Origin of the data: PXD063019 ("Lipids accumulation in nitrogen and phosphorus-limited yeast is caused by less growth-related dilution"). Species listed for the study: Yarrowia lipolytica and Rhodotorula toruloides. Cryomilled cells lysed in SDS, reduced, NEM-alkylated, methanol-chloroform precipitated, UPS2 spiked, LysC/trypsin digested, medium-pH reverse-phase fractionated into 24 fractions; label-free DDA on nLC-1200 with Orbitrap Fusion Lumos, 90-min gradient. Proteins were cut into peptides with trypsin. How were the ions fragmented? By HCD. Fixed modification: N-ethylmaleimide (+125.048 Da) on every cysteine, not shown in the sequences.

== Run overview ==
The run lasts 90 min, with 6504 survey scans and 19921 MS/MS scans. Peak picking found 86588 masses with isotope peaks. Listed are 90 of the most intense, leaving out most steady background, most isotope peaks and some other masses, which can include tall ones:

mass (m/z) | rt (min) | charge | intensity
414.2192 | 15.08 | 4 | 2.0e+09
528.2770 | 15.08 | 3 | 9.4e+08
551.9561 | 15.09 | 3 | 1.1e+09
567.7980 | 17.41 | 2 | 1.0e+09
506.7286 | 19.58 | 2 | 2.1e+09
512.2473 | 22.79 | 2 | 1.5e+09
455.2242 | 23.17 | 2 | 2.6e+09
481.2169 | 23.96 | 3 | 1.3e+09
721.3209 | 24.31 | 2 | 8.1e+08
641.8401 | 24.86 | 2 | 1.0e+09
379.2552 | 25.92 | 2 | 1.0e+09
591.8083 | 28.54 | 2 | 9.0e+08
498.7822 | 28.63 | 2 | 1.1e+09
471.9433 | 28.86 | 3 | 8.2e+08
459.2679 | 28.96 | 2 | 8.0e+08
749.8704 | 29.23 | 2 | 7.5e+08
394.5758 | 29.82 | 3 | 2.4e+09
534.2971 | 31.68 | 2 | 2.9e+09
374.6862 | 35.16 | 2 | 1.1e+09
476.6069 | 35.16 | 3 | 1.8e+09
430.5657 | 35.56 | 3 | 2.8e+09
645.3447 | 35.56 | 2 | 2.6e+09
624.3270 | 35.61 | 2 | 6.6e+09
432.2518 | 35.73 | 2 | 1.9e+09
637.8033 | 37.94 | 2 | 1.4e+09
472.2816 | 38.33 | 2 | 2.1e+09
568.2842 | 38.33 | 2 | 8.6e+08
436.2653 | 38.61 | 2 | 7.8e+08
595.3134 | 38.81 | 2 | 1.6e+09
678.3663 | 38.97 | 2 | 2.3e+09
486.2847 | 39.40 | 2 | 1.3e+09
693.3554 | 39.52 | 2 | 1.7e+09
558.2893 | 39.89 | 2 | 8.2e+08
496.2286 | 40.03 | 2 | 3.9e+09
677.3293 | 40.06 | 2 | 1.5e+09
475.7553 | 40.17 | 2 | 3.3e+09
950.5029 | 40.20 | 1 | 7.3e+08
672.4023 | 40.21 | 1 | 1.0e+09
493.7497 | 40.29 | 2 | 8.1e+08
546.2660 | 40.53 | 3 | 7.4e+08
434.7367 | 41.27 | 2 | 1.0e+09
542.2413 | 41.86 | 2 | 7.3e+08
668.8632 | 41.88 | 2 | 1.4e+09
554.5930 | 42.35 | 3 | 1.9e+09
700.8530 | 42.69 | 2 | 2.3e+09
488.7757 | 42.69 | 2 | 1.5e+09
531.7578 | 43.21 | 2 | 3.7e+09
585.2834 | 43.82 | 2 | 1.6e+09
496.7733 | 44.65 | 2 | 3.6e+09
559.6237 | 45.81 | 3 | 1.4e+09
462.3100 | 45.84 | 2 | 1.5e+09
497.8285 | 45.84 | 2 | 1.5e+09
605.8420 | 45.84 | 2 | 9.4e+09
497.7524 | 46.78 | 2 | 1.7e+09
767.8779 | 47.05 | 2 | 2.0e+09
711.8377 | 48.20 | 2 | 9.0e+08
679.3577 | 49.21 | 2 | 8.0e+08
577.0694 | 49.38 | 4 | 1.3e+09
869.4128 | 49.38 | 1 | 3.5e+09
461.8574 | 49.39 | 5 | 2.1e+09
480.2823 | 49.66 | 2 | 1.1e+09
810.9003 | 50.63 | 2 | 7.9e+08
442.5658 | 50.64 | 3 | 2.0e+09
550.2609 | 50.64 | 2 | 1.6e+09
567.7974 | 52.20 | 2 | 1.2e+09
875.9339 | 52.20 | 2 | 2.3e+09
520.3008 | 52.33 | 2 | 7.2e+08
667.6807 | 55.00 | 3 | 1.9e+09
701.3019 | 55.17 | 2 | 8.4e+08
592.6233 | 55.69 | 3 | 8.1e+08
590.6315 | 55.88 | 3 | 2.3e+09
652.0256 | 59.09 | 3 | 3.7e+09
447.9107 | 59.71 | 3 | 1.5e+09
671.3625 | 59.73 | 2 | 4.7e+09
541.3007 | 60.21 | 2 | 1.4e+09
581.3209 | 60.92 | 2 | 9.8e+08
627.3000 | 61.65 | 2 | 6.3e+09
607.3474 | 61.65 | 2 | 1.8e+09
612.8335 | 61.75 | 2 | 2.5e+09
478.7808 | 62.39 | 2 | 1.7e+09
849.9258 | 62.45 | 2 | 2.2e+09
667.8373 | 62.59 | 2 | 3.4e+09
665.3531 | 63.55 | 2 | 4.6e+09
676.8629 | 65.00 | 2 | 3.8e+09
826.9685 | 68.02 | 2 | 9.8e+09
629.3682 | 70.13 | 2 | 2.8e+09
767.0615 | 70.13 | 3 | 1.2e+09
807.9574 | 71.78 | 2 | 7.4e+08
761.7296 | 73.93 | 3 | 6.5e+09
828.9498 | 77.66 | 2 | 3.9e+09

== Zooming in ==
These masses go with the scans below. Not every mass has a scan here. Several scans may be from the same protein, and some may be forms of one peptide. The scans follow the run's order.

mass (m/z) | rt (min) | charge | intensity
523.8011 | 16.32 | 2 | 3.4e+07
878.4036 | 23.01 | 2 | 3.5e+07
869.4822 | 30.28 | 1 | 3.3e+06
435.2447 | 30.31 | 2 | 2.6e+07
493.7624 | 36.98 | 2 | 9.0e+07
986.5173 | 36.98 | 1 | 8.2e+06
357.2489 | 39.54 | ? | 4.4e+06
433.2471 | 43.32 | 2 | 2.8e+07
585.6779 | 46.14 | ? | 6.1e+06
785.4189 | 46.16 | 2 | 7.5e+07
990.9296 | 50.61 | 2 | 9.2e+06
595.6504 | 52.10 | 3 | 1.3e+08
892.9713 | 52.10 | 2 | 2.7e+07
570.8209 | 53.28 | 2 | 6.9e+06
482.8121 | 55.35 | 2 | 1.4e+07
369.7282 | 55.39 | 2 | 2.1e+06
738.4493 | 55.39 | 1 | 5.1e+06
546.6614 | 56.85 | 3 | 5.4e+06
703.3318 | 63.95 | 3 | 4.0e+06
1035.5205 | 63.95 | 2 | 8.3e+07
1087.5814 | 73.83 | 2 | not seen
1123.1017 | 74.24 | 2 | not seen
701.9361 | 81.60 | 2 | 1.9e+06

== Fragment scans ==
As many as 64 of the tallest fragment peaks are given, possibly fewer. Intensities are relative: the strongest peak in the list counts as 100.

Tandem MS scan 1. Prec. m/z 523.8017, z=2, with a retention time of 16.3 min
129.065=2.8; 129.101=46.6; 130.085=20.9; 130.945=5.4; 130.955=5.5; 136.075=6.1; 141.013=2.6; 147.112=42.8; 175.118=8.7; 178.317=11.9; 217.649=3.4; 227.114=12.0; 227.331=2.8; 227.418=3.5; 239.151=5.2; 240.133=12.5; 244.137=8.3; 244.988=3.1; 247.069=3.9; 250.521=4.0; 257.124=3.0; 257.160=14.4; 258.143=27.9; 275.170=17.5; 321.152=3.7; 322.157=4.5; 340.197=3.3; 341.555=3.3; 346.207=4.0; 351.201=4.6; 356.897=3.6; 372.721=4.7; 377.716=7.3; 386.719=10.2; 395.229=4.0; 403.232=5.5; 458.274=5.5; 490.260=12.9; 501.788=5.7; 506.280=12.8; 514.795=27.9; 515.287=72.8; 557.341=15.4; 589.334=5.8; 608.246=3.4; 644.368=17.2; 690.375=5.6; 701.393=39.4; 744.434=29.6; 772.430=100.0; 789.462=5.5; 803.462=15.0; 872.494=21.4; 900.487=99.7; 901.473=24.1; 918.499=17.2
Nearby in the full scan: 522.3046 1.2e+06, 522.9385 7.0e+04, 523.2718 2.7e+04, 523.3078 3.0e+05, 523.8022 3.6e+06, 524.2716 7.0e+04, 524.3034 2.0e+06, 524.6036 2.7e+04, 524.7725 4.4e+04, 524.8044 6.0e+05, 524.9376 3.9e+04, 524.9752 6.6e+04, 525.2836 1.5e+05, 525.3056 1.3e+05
Top hit: SRLTVSGAQK, 0.98
Protein: Pentatricopeptide repeat protein (Rt10032_c05g2466, A0A511KDH9)
Marked peaks: y1 147.112, y2 275.170, y3 346.207, y4 403.232, y5 490.260, y6 589.334, y7 690.375, y8 803.462, b2 244.137, b4 458.274, b5 557.341, b6 644.368, b7 701.393, b7^2 351.201, b8 772.430, b8^2 386.719, b9 900.487, y1-18 129.101, y1-17 130.085, y2-18 257.160, y2-17 258.143, b2-17 227.114, b3-17 340.197, b8-18^2 377.716, a8 744.434, a9 872.494, prec-18^2 514.795, prec-17^2 515.287, internal GA 129.065, internal GAQ 257.124

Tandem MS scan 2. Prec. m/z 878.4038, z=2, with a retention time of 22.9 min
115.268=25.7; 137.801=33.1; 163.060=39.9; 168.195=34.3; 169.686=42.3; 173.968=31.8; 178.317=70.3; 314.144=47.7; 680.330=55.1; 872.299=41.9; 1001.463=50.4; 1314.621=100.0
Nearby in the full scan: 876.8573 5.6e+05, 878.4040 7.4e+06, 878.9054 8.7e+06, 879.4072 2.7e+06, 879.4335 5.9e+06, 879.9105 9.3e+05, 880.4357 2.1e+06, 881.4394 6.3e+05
Top hit: GQQQGQQSAYGGYANAK, 0.90
Protein: RNA polymerase II degradation factor 1 (Rt10032_c02g1048, A0A511K9K8)
Marked peaks: y7 680.330, y10 1001.463, y13 1314.621, b3 314.144

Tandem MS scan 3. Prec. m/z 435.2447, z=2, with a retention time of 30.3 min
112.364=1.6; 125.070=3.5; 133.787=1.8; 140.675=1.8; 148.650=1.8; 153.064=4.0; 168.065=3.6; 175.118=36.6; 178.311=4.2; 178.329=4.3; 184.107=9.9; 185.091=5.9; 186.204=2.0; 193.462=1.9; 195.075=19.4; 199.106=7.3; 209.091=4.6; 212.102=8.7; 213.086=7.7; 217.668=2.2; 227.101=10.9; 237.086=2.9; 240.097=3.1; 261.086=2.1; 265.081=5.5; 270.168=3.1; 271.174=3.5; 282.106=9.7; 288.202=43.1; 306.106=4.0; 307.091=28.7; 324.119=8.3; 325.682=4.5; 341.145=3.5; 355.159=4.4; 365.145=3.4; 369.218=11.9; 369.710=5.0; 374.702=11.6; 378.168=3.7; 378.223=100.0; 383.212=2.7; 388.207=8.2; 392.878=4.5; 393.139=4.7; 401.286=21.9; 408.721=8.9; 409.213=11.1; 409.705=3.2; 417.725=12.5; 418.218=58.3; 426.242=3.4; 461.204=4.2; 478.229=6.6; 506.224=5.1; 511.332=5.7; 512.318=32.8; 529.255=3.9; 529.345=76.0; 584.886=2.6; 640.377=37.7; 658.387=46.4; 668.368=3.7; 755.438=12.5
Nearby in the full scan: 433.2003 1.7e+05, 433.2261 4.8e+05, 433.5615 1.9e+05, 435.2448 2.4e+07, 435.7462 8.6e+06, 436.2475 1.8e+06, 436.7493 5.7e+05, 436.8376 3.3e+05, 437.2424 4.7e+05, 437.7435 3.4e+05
Top hit: NPEQIIR, 0.99
Protein: 50S ribosomal protein L13 (FGENESH: predicted gene_17.177, A0A0K3CR35)
Marked peaks: y1 175.118, y2 288.202, y3 401.286, y4 529.345, y5 658.387, y6 755.438, y6^2 378.223, b2 212.102, b3 341.145, y2-17 271.174, y4-18 511.332, y4-17 512.318, y5-18 640.377, y6-18^2 369.218, y6-17^2 369.710, b2-17 195.075, b3-17 324.119, a2 184.107, prec-18^2 426.242, internal PE-28 199.106, internal PE-18 209.091, internal PE 227.101, internal PEQ 355.159

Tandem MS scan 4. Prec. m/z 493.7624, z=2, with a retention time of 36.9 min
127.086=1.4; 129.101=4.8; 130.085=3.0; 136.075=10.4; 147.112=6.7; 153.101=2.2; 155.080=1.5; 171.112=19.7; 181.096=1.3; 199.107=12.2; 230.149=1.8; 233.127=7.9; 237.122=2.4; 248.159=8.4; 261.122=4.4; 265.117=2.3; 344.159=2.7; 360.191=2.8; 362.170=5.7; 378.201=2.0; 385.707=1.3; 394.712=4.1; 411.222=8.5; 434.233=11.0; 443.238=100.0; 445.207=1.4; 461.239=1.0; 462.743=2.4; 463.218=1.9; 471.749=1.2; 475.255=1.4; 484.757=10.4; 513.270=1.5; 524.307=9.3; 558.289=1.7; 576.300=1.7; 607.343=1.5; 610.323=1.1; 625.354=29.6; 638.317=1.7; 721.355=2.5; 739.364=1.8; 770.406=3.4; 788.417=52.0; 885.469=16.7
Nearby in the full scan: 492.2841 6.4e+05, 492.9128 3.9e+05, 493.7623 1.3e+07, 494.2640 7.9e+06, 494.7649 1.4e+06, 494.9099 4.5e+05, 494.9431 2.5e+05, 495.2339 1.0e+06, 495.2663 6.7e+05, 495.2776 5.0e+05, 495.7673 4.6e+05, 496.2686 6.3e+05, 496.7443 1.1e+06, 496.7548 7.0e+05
Top hit: TPYTLYTK, 0.99
Protein: Rpa49 subunit specific to nuclear RNA polymerase I (FGENESH: predicted gene_13.117, A0A0K3CT74)
Marked peaks: y1 147.112, y2 248.159, y3 411.222, y4 524.307, y5 625.354, y6 788.417, y6^2 394.712, y7 885.469, y7^2 443.238, b2 199.107, b3 362.170, b4 463.218, b5 576.300, b6 739.364, y1-18 129.101, y1-17 130.085, y2-18 230.149, y5-18 607.343, y6-18 770.406, y6-18^2 385.707, y7-18^2 434.233, b2-18 181.096, b3-18 344.159, b4-18 445.207, b5-18 558.289, b6-18 721.355, a2 171.112, prec-18^2 484.757, internal PY-28 233.127, internal YT-28 237.122, internal PY 261.122, internal YT 265.117, internal YTL-18 360.191, internal YTL 378.201, internal PYTL 475.255, internal PYTLY 638.317, immonium Y 136.075

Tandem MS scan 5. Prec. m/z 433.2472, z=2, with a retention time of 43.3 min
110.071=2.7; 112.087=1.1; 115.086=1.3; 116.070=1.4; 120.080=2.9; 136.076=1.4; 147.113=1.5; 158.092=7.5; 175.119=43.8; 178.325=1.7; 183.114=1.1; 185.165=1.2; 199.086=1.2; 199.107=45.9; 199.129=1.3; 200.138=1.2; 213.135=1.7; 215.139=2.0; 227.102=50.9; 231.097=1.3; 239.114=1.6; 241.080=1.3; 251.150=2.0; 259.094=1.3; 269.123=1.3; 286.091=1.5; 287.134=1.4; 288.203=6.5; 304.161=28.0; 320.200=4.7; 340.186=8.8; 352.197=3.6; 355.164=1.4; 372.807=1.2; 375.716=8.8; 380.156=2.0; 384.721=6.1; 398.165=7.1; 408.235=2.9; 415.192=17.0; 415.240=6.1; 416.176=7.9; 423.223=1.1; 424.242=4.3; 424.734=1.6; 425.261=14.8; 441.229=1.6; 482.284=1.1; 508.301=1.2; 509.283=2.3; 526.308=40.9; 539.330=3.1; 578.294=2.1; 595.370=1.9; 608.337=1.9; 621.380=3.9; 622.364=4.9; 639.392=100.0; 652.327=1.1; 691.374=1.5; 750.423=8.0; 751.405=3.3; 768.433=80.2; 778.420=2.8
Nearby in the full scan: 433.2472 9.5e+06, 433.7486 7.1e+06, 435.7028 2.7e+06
Top hit: (+42.01)-STPLHLR, 0.30; alternatively other, 0.70
Protein: RHTO0S10e05666g1_1 (RHTO0S_10e05666g, A0A061B5R5), if the peptide is right
Marked peaks: y1 175.119, y2 288.203, y3 425.261, b2 231.097, b4 441.229, b5 578.294, b6 691.374, y1-17 158.092, y3-17 408.235, b4-18 423.223, prec-18^2 424.242, prec-17^2 424.734, immonium H 110.071, immonium R-17 112.087

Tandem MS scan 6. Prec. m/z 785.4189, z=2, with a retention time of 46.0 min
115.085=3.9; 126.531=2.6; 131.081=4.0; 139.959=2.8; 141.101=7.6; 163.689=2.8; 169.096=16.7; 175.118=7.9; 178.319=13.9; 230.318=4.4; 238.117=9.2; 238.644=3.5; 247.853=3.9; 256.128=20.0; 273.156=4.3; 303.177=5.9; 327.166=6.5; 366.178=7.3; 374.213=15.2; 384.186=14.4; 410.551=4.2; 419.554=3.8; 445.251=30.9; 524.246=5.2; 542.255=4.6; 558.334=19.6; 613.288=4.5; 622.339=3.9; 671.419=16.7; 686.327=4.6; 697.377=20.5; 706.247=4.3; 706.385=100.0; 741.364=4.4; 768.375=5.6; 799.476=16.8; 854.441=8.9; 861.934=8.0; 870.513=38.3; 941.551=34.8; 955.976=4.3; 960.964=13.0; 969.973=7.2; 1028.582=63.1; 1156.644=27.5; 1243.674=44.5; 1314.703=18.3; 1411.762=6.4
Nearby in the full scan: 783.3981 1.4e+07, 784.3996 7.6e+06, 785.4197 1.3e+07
Top hit: SAPASQSAAQLIAAQR, 0.99
Protein: Rpa49 subunit specific to nuclear RNA polymerase I (FGENESH: predicted gene_13.117, A0A0K3CT74)
Marked peaks: y1 175.118, y2 303.177, y3 374.213, y4 445.251, y5 558.334, y6 671.419, y7 799.476, y8 870.513, y9 941.551, y10 1028.582, y11 1156.644, y12 1243.674, y12^2 622.339, y13 1314.703, y14 1411.762, y14^2 706.385, b3 256.128, b4 327.166, b6 542.255, y14-18^2 697.377, b3-18 238.117, b6-18 524.246, a2 131.081, internal AP-28 141.101, internal AP 169.096, internal PASQ 384.186

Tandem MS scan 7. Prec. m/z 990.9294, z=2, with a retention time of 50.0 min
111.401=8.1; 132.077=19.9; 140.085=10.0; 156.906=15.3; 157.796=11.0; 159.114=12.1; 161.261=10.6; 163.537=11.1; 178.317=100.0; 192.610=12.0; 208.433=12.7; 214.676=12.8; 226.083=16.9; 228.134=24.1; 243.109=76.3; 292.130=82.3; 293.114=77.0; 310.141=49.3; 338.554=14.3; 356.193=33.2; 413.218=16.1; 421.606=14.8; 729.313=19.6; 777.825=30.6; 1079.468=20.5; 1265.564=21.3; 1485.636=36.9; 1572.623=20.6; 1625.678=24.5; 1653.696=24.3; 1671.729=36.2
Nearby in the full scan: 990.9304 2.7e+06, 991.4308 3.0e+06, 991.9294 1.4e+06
Top hit: NQLGVDEHGEGEGYSVQY, 0.90
Protein: Rpa49 subunit specific to nuclear RNA polymerase I (FGENESH: predicted gene_13.117, A0A0K3CT74)
Marked peaks: y2 310.141, y15 1625.678, b2 243.109, b3 356.193, b4 413.218, b10 1079.468, b12 1265.564, b14 1485.636, b16 1671.729, y2-18 292.130, y2-17 293.114, b2-17 226.083, b15-18^2 777.825, b16-18 1653.696, internal VQ 228.134

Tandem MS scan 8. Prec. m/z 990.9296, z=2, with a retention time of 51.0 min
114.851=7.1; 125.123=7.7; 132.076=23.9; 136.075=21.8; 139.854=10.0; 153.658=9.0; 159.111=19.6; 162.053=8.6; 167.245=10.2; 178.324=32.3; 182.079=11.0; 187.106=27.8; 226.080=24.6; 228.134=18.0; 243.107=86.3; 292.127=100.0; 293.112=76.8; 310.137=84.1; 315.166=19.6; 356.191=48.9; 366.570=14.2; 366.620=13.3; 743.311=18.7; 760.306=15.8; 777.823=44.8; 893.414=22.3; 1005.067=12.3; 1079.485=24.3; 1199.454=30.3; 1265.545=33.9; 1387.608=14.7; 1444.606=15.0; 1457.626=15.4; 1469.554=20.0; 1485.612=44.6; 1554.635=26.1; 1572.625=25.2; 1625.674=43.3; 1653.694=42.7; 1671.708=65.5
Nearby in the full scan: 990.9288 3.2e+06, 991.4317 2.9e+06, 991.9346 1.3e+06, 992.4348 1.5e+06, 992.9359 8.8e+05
The same precursor as scan 7. The peaks in common include scan 7's b2, b3, b10, b12, b14, b16, y2 and y15.
Top hit: NQLGVDEHGEGEGYSVQY, 0.99
Protein: Rpa49 subunit specific to nuclear RNA polymerase I (FGENESH: predicted gene_13.117, A0A0K3CT74)
Marked peaks: y1 182.079, y2 310.137, y13 1469.554, y15 1625.674, b2 243.107, b3 356.191, b8 893.414, b10 1079.485, b12 1265.545, b14 1485.612, b14^2 743.311, b15 1572.625, b16 1671.708, y2-18 292.127, y2-17 293.112, b2-17 226.080, b15-18 1554.635, b15-18^2 777.823, b16-18 1653.694, a14 1457.626, internal SV-28 159.111, internal SV 187.106, internal VQ 228.134, internal SVQ 315.166, immonium Y 136.075

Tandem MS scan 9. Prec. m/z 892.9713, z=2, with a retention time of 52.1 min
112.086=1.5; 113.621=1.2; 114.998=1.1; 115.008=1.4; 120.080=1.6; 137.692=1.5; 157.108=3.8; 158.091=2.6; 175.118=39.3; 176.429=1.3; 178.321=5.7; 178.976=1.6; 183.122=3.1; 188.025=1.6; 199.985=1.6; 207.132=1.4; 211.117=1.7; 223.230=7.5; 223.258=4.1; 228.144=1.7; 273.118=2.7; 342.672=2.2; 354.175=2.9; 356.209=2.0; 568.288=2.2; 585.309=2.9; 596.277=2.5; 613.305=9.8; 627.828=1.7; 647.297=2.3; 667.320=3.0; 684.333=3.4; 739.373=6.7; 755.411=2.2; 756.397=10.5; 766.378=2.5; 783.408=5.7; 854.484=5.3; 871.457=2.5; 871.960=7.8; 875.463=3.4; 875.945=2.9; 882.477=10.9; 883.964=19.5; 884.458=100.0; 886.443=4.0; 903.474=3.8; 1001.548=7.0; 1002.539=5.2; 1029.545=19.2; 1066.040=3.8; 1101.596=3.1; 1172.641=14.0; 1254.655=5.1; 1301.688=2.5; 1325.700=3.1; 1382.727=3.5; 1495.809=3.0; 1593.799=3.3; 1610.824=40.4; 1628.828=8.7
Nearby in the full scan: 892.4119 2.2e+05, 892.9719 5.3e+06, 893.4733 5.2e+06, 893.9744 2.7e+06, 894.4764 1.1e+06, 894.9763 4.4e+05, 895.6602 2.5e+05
Top hit: RAQQEAVVFPGAAGIDR, 0.99
Protein: RNA polymerase II degradation factor 1 (Rt10032_c02g1048, A0A511K9K8)
Marked peaks: y1 175.118, y8 756.397, y9 903.474, y10 1002.539, y11 1101.596, y12 1172.641, y13 1301.688, y16 1628.828, b2 228.144, b3 356.209, b5 613.305, b6 684.333, b7 783.408, b8 882.477, b9 1029.545, b12 1254.655, b12^2 627.828, b13 1325.700, b14 1382.727, b15 1495.809, b16 1610.824, y1-18 157.108, y1-17 158.091, y2-17 273.118, y6-17 585.309, y8-17 739.373, y9-17 886.443, b2-17 211.117, b5-17 596.277, b6-17 667.320, b7-17 766.378, b16-17 1593.799, a7 755.411, a8 854.484, a9 1001.548, prec-18^2 883.964, prec-17^2 884.458, internal PGAAG 354.175, immonium R-17 112.086, immonium F 120.080

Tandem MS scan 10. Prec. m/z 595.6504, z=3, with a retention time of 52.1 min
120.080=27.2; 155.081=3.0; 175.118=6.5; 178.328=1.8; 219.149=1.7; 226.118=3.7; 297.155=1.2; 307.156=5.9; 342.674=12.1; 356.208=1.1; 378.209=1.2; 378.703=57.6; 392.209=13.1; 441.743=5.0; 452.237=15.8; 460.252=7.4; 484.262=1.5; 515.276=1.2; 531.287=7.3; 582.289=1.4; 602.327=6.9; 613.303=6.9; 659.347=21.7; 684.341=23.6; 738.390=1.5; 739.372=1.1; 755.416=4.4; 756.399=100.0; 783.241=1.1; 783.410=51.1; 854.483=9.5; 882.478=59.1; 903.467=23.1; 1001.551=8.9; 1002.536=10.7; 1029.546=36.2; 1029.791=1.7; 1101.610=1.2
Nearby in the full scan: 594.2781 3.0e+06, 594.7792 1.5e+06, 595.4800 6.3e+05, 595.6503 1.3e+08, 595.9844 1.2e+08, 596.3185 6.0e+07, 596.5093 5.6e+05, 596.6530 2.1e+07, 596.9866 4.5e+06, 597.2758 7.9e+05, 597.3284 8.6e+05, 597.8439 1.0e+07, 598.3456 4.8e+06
The same neutral mass as scan 9, at another charge and at about the same time. The peaks in common include that scan's b7, b8, b9, y1, y8, y9, y10 and y11.
Top hit: RAQQEAVVFPGAAGIDR, 0.99
Protein: RNA polymerase II degradation factor 1 (Rt10032_c02g1048, A0A511K9K8)
Marked peaks: y1 175.118, y4 460.252, y5 531.287, y6 602.327, y7 659.347, y8 756.399, y8^2 378.703, y9 903.467, y9^2 452.237, y10 1002.536, y11 1101.610, b3 356.208, b4 484.262, b5 613.303, b5^2 307.156, b6 684.341, b6^2 342.674, b7 783.410, b7^2 392.209, b8 882.478, b8^2 441.743, b9 1029.546, b9^2 515.276, y8-18 738.390, y8-17 739.372, a7 755.416, a8 854.483, a9 1001.551, internal PG 155.081, internal PGA 226.118, internal PGAA 297.155, immonium F 120.080

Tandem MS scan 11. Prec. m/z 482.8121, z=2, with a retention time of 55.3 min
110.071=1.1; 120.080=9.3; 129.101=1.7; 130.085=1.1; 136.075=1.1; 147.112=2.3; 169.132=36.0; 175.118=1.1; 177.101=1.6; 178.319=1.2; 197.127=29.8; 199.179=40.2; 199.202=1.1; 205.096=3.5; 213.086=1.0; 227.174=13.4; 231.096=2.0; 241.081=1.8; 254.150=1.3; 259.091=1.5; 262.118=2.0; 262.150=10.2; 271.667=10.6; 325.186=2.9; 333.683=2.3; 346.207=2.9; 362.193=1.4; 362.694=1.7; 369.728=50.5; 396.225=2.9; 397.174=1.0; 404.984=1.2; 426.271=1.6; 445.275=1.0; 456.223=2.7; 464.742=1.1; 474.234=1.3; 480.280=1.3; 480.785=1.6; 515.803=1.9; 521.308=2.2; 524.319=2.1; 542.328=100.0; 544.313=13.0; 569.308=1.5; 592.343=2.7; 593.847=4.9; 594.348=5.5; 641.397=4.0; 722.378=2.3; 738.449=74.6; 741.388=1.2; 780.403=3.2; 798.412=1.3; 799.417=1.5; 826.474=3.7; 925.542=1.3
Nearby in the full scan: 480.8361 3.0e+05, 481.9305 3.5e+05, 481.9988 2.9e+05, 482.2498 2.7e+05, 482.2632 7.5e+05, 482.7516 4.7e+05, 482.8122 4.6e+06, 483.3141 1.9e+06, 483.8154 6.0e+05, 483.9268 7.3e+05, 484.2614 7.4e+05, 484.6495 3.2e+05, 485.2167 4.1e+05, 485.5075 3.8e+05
Top hit: LLPVPVGAAK, 0.99
Protein: Pentatricopeptide repeat protein (Rt10032_c05g2466, A0A511KDH9)
Marked peaks: y1 147.112, y4 346.207, y5 445.275, y6 542.328, y6^2 271.667, y7 641.397, y8 738.449, y8^2 369.728, y9^2 426.271, b2 227.174, y1-18 129.101, y1-17 130.085, a2 199.179, internal PV-28 169.132, internal PV 197.127, internal PVG 254.150, internal PVGA 325.186, internal PVGAA 396.225, internal PVPVGA 521.308

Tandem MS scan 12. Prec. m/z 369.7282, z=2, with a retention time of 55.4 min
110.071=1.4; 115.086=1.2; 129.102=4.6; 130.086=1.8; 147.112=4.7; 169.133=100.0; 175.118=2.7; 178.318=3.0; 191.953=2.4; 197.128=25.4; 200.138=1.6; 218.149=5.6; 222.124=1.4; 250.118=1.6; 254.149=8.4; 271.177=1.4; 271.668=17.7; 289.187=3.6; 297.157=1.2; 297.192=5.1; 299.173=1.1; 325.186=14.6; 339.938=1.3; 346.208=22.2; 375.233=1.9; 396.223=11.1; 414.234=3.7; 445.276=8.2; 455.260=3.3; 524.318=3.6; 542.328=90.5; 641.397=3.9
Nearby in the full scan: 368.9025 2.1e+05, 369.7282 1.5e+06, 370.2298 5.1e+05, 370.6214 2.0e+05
Against scan 11, the neutral mass is about 226.17 Da lighter. Shared peaks include that scan's y1, y4, y5, y6, y6^2 and y7.
Top hit: PVPVGAAK, 0.99
Protein: Pentatricopeptide repeat protein (Rt10032_c05g2466, A0A511KDH9)
Marked peaks: y1 147.112, y2 218.149, y3 289.187, y4 346.208, y5 445.276, y6 542.328, y6^2 271.668, y7 641.397, b2 197.128, y1-18 129.102, y1-17 130.086, y2-18 200.138, y3-18 271.177, a2 169.133, internal PVG 254.149, internal VGAA 299.173, internal PVGA 325.186, internal PVGAA 396.223

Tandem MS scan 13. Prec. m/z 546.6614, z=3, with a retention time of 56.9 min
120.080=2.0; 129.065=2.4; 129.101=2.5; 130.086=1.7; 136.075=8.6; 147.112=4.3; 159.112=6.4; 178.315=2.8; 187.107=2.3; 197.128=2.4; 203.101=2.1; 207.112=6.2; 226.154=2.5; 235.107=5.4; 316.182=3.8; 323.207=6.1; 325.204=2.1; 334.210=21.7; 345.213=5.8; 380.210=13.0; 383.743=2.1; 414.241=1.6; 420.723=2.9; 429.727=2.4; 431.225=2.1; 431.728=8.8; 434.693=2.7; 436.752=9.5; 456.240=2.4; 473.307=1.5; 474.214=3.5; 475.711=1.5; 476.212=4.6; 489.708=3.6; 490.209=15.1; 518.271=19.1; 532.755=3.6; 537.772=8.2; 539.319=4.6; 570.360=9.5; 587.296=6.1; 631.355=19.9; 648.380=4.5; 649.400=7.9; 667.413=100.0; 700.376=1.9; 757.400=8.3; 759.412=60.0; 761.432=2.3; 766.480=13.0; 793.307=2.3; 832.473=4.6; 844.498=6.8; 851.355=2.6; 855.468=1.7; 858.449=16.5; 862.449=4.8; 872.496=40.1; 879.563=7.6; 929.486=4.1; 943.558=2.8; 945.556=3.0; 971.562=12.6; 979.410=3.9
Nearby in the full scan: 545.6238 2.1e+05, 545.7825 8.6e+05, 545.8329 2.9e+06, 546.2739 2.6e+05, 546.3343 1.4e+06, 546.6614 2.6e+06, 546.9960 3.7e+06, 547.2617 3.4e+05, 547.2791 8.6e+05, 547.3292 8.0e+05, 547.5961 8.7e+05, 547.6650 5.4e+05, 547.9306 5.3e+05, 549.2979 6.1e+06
Top hit: RVFDIQIVPPKPTK, 0.99
Protein: ATP-dependent DNA helicase II subunit 2 (KU80, A0A059XCF6)
Marked peaks: y1 147.112, y3 345.213, y4 473.307, y5 570.360, y6 667.413, y6^2 334.210, y7 766.480, y7^2 383.743, y8 879.563, b4 518.271, b5 631.355, b5^2 316.182, b6 759.412, b6^2 380.210, b7 872.496, b7^2 436.752, b8 971.562, y1-18 129.101, y1-17 130.086, y6-18 649.400, y6-18^2 325.204, b2-17^2 120.080, b7-17 855.468, a7 844.498, internal VP 197.128, internal PK 226.154, internal PPK 323.207

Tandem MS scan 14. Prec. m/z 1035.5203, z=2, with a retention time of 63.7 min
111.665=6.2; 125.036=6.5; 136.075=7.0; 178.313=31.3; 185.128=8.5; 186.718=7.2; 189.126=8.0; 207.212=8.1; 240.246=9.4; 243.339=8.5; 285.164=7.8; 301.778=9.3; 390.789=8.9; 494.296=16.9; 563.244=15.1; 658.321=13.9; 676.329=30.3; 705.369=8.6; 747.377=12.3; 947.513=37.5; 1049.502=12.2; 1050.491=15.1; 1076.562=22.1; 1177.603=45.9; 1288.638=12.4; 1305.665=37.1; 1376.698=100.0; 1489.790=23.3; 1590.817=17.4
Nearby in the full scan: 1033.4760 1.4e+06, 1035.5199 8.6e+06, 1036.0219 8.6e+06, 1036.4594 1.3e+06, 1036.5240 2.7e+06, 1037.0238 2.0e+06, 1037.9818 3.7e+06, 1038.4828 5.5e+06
Top hit: GTSYATIAQTEGPEAVYAIK, 0.90
Protein: a variant or close relative of Pentatricopeptide repeat protein (Rt10032_c05g2466, A0A511KDH9)
Marked peaks: y4 494.296, y9 947.513, y10 1076.562, y11 1177.603, y12 1305.665, y13 1376.698, y14 1489.790, y15 1590.817, y12-17 1288.638, b6-18 563.244, b7-18 676.329, internal IA 185.128, immonium Y 136.075

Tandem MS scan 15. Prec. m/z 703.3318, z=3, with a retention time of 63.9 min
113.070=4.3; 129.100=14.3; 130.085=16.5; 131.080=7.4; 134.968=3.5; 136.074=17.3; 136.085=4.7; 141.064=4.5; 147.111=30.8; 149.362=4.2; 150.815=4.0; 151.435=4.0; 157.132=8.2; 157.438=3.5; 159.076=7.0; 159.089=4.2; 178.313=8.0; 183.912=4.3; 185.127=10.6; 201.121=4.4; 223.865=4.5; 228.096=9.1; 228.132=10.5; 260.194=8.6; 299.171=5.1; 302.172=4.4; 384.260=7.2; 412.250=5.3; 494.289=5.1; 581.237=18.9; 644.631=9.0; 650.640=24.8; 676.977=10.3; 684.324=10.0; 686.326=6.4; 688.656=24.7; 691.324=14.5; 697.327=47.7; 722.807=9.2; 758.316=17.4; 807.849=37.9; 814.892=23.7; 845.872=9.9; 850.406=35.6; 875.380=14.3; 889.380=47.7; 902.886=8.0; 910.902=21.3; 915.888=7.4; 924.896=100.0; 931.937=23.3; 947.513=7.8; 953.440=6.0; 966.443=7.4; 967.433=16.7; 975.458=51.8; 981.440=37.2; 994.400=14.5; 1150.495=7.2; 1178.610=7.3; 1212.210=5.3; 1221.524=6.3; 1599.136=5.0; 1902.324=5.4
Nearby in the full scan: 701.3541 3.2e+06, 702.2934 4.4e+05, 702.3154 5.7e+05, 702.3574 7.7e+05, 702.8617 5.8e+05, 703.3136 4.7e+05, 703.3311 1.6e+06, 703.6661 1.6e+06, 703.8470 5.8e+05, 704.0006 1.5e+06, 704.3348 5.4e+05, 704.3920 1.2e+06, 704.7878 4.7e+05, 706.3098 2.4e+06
Top hit: GTSYATIAQTEGPEAVYAIK plus a calcium ion in place of two protons (+37.947 Da), site not determined, 0.40; alternatively other, 0.60
Protein: a variant or close relative of Pentatricopeptide repeat protein (Rt10032_c05g2466, A0A511KDH9), if the peptide is right
Marked peaks: y1 147.111, y2 260.194, y4 494.289, y9 947.513, y15^2 814.892, y16^2 850.406, y17^2 931.937, y18^2 975.458, y18^3 650.640, y19^3 684.324, b2 159.076, y1-18 129.100, y1-17 130.085, y18-18^2 966.443, b2-18 141.064, b3-18 228.096, a2 131.080, prec-18^3 697.327, immonium Y 136.074

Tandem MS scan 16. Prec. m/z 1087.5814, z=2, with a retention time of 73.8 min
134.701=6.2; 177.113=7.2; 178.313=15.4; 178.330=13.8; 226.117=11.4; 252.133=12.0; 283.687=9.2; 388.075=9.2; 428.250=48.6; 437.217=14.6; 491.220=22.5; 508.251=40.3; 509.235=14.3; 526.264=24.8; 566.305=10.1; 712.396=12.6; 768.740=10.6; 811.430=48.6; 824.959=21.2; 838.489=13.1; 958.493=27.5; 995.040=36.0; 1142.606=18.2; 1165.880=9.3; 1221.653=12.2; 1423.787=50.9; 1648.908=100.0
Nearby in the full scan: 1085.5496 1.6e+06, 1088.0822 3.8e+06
Top hit: ANPATAPQPALALFPSAQPPSK, 0.90
Protein: Rpa49 subunit specific to nuclear RNA polymerase I (FGENESH: predicted gene_13.117, A0A0K3CT74)
Marked peaks: y4 428.250, y8 811.430, y9 958.493, y11 1142.606, y14 1423.787, y14^2 712.396, y16 1648.908, y16^2 824.959, y20^2 995.040, b6 526.264, b5-18 437.217, b6-18 508.251, b6-17 509.235, internal PQ 226.117

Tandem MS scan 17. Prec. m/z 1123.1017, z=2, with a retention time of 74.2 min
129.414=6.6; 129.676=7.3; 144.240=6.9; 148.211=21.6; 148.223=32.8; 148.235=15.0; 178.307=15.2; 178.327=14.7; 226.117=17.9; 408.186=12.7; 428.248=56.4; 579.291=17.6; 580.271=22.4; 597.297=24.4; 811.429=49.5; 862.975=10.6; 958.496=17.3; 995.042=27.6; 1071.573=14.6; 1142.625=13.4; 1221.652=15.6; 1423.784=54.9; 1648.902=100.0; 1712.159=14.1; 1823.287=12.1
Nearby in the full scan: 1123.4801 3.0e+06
Against scan 16, the neutral mass is about 71.04 Da heavier. Shared peaks include scan 16's y4, y8, y9, y11, y14, y16 and y20^2. Shifted by that mass: scan 16's b6 to 597.297 (b7 here).
Top hit: AANPATAPQPALALFPSAQPPSK, 0.90
Protein: Rpa49 subunit specific to nuclear RNA polymerase I (FGENESH: predicted gene_13.117, A0A0K3CT74)
Marked peaks: y4 428.248, y8 811.429, y9 958.496, y10 1071.573, y11 1142.625, y14 1423.784, y16 1648.902, y20^2 995.042, b7 597.297, b5-17 408.186, b7-18 579.291, b7-17 580.271, internal PQ 226.117

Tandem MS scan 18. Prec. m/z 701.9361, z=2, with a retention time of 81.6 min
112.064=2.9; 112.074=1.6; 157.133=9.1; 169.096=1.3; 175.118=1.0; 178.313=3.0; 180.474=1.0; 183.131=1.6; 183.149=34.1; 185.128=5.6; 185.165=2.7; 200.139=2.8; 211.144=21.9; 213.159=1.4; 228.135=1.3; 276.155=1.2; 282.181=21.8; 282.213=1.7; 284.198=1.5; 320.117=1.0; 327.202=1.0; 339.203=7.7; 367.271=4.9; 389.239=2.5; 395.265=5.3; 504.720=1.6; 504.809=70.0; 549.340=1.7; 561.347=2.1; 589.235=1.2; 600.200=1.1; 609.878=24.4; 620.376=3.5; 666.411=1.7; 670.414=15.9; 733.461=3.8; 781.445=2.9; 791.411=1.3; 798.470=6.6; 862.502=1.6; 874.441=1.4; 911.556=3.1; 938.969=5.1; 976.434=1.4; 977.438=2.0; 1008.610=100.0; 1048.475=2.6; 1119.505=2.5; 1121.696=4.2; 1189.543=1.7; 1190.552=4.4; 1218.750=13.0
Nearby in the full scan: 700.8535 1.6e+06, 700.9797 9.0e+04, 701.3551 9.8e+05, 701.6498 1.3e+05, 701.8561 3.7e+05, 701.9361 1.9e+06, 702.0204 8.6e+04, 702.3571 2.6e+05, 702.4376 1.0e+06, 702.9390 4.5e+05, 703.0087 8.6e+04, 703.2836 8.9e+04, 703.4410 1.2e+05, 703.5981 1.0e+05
Top hit: ALPIPLQPAIIEK, 0.99
Protein: NAD(P)-binding protein (AAT19DRAFT_13774, A0A2T0A9T5)
Marked peaks: y2 276.155, y3 389.239, y6 670.414, y7 798.470, y8 911.556, y9 1008.610, y9^2 504.809, y10 1121.696, y10^2 561.347, y11 1218.750, y11^2 609.878, y12^2 666.411, b2 185.128, b3 282.181, b4 395.265, b7 733.461, y6-17^2 327.202, y7-17 781.445, a2 157.133, a4 367.271, internal PA 169.096, internal LP-28 183.149, internal LP 211.144, internal PLQ 339.203, internal PIPLQ 549.340, internal PLQPAI 620.376

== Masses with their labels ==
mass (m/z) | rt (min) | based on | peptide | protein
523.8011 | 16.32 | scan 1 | SRLTVSGAQK | Pentatricopeptide repeat protein (A0A511KDH9)
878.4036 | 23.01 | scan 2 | GQQQGQQSAYGGYANAK | RNA polymerase II degradation factor 1 (A0A511K9K8)
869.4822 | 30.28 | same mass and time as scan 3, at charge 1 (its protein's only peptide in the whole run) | NPEQIIR | 50S ribosomal protein L13 (A0A0K3CR35) (rests on one peptide)
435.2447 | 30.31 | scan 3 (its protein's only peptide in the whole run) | NPEQIIR | 50S ribosomal protein L13 (A0A0K3CR35) (rests on one peptide)
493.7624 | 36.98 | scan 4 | TPYTLYTK | Rpa49 subunit specific to nuclear RNA polymerase I (A0A0K3CT74)
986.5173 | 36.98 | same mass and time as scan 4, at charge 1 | TPYTLYTK | Rpa49 subunit specific to nuclear RNA polymerase I (A0A0K3CT74)
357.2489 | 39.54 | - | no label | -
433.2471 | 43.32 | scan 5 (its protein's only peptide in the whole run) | (+42.01)-STPLHLR (only a guess) | RHTO0S10e05666g1_1 (A0A061B5R5), if the peptide is right (rests on one peptide)
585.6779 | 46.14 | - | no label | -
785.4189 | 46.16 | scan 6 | SAPASQSAAQLIAAQR | Rpa49 subunit specific to nuclear RNA polymerase I (A0A0K3CT74)
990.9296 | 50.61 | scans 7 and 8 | NQLGVDEHGEGEGYSVQY | Rpa49 subunit specific to nuclear RNA polymerase I (A0A0K3CT74)
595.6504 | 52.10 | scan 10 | RAQQEAVVFPGAAGIDR | RNA polymerase II degradation factor 1 (A0A511K9K8)
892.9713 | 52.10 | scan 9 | RAQQEAVVFPGAAGIDR | RNA polymerase II degradation factor 1 (A0A511K9K8)
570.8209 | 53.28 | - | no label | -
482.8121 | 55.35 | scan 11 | LLPVPVGAAK | Pentatricopeptide repeat protein (A0A511KDH9)
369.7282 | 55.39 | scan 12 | PVPVGAAK | Pentatricopeptide repeat protein (A0A511KDH9)
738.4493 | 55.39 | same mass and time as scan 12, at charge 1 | PVPVGAAK | Pentatricopeptide repeat protein (A0A511KDH9)
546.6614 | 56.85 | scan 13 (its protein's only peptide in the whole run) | RVFDIQIVPPKPTK | KU80 (rests on one peptide)
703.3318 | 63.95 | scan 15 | GTSYATIAQTEGPEAVYAIK, carrying a calcium ion in place of two protons (+37.947 Da) at an undetermined site (only a guess) | a variant or close relative of Pentatricopeptide repeat protein (A0A511KDH9), if the peptide is right
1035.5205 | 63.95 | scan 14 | GTSYATIAQTEGPEAVYAIK | a variant or close relative of Pentatricopeptide repeat protein (A0A511KDH9)
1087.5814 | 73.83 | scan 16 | ANPATAPQPALALFPSAQPPSK | Rpa49 subunit specific to nuclear RNA polymerase I (A0A0K3CT74)
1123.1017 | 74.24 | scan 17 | AANPATAPQPALALFPSAQPPSK | Rpa49 subunit specific to nuclear RNA polymerase I (A0A0K3CT74)
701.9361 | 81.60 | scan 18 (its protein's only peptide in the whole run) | ALPIPLQPAIIEK | NAD(P)-binding protein (A0A2T0A9T5) (rests on one peptide)

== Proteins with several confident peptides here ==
- Scans 1, 11, 12 and 14: 4 peptides of Pentatricopeptide repeat protein (Rt10032_c05g2466, A0A511KDH9) or of its close relatives. Scan 15 may belong here too.
- Scans 2, 9 and 10: 2 peptides of RNA polymerase II degradation factor 1 (Rt10032_c02g1048, A0A511K9K8). These scans cover residues 465-481 and 871-887 of its 897 residues.
- Scans 4, 6, 7, 8, 16 and 17: 5 peptides of Rpa49 subunit specific to nuclear RNA polymerase I (FGENESH: predicted gene_13.117, A0A0K3CT74). These scans cover residues 23-53, 83-100 and 131-146 of its 458 residues.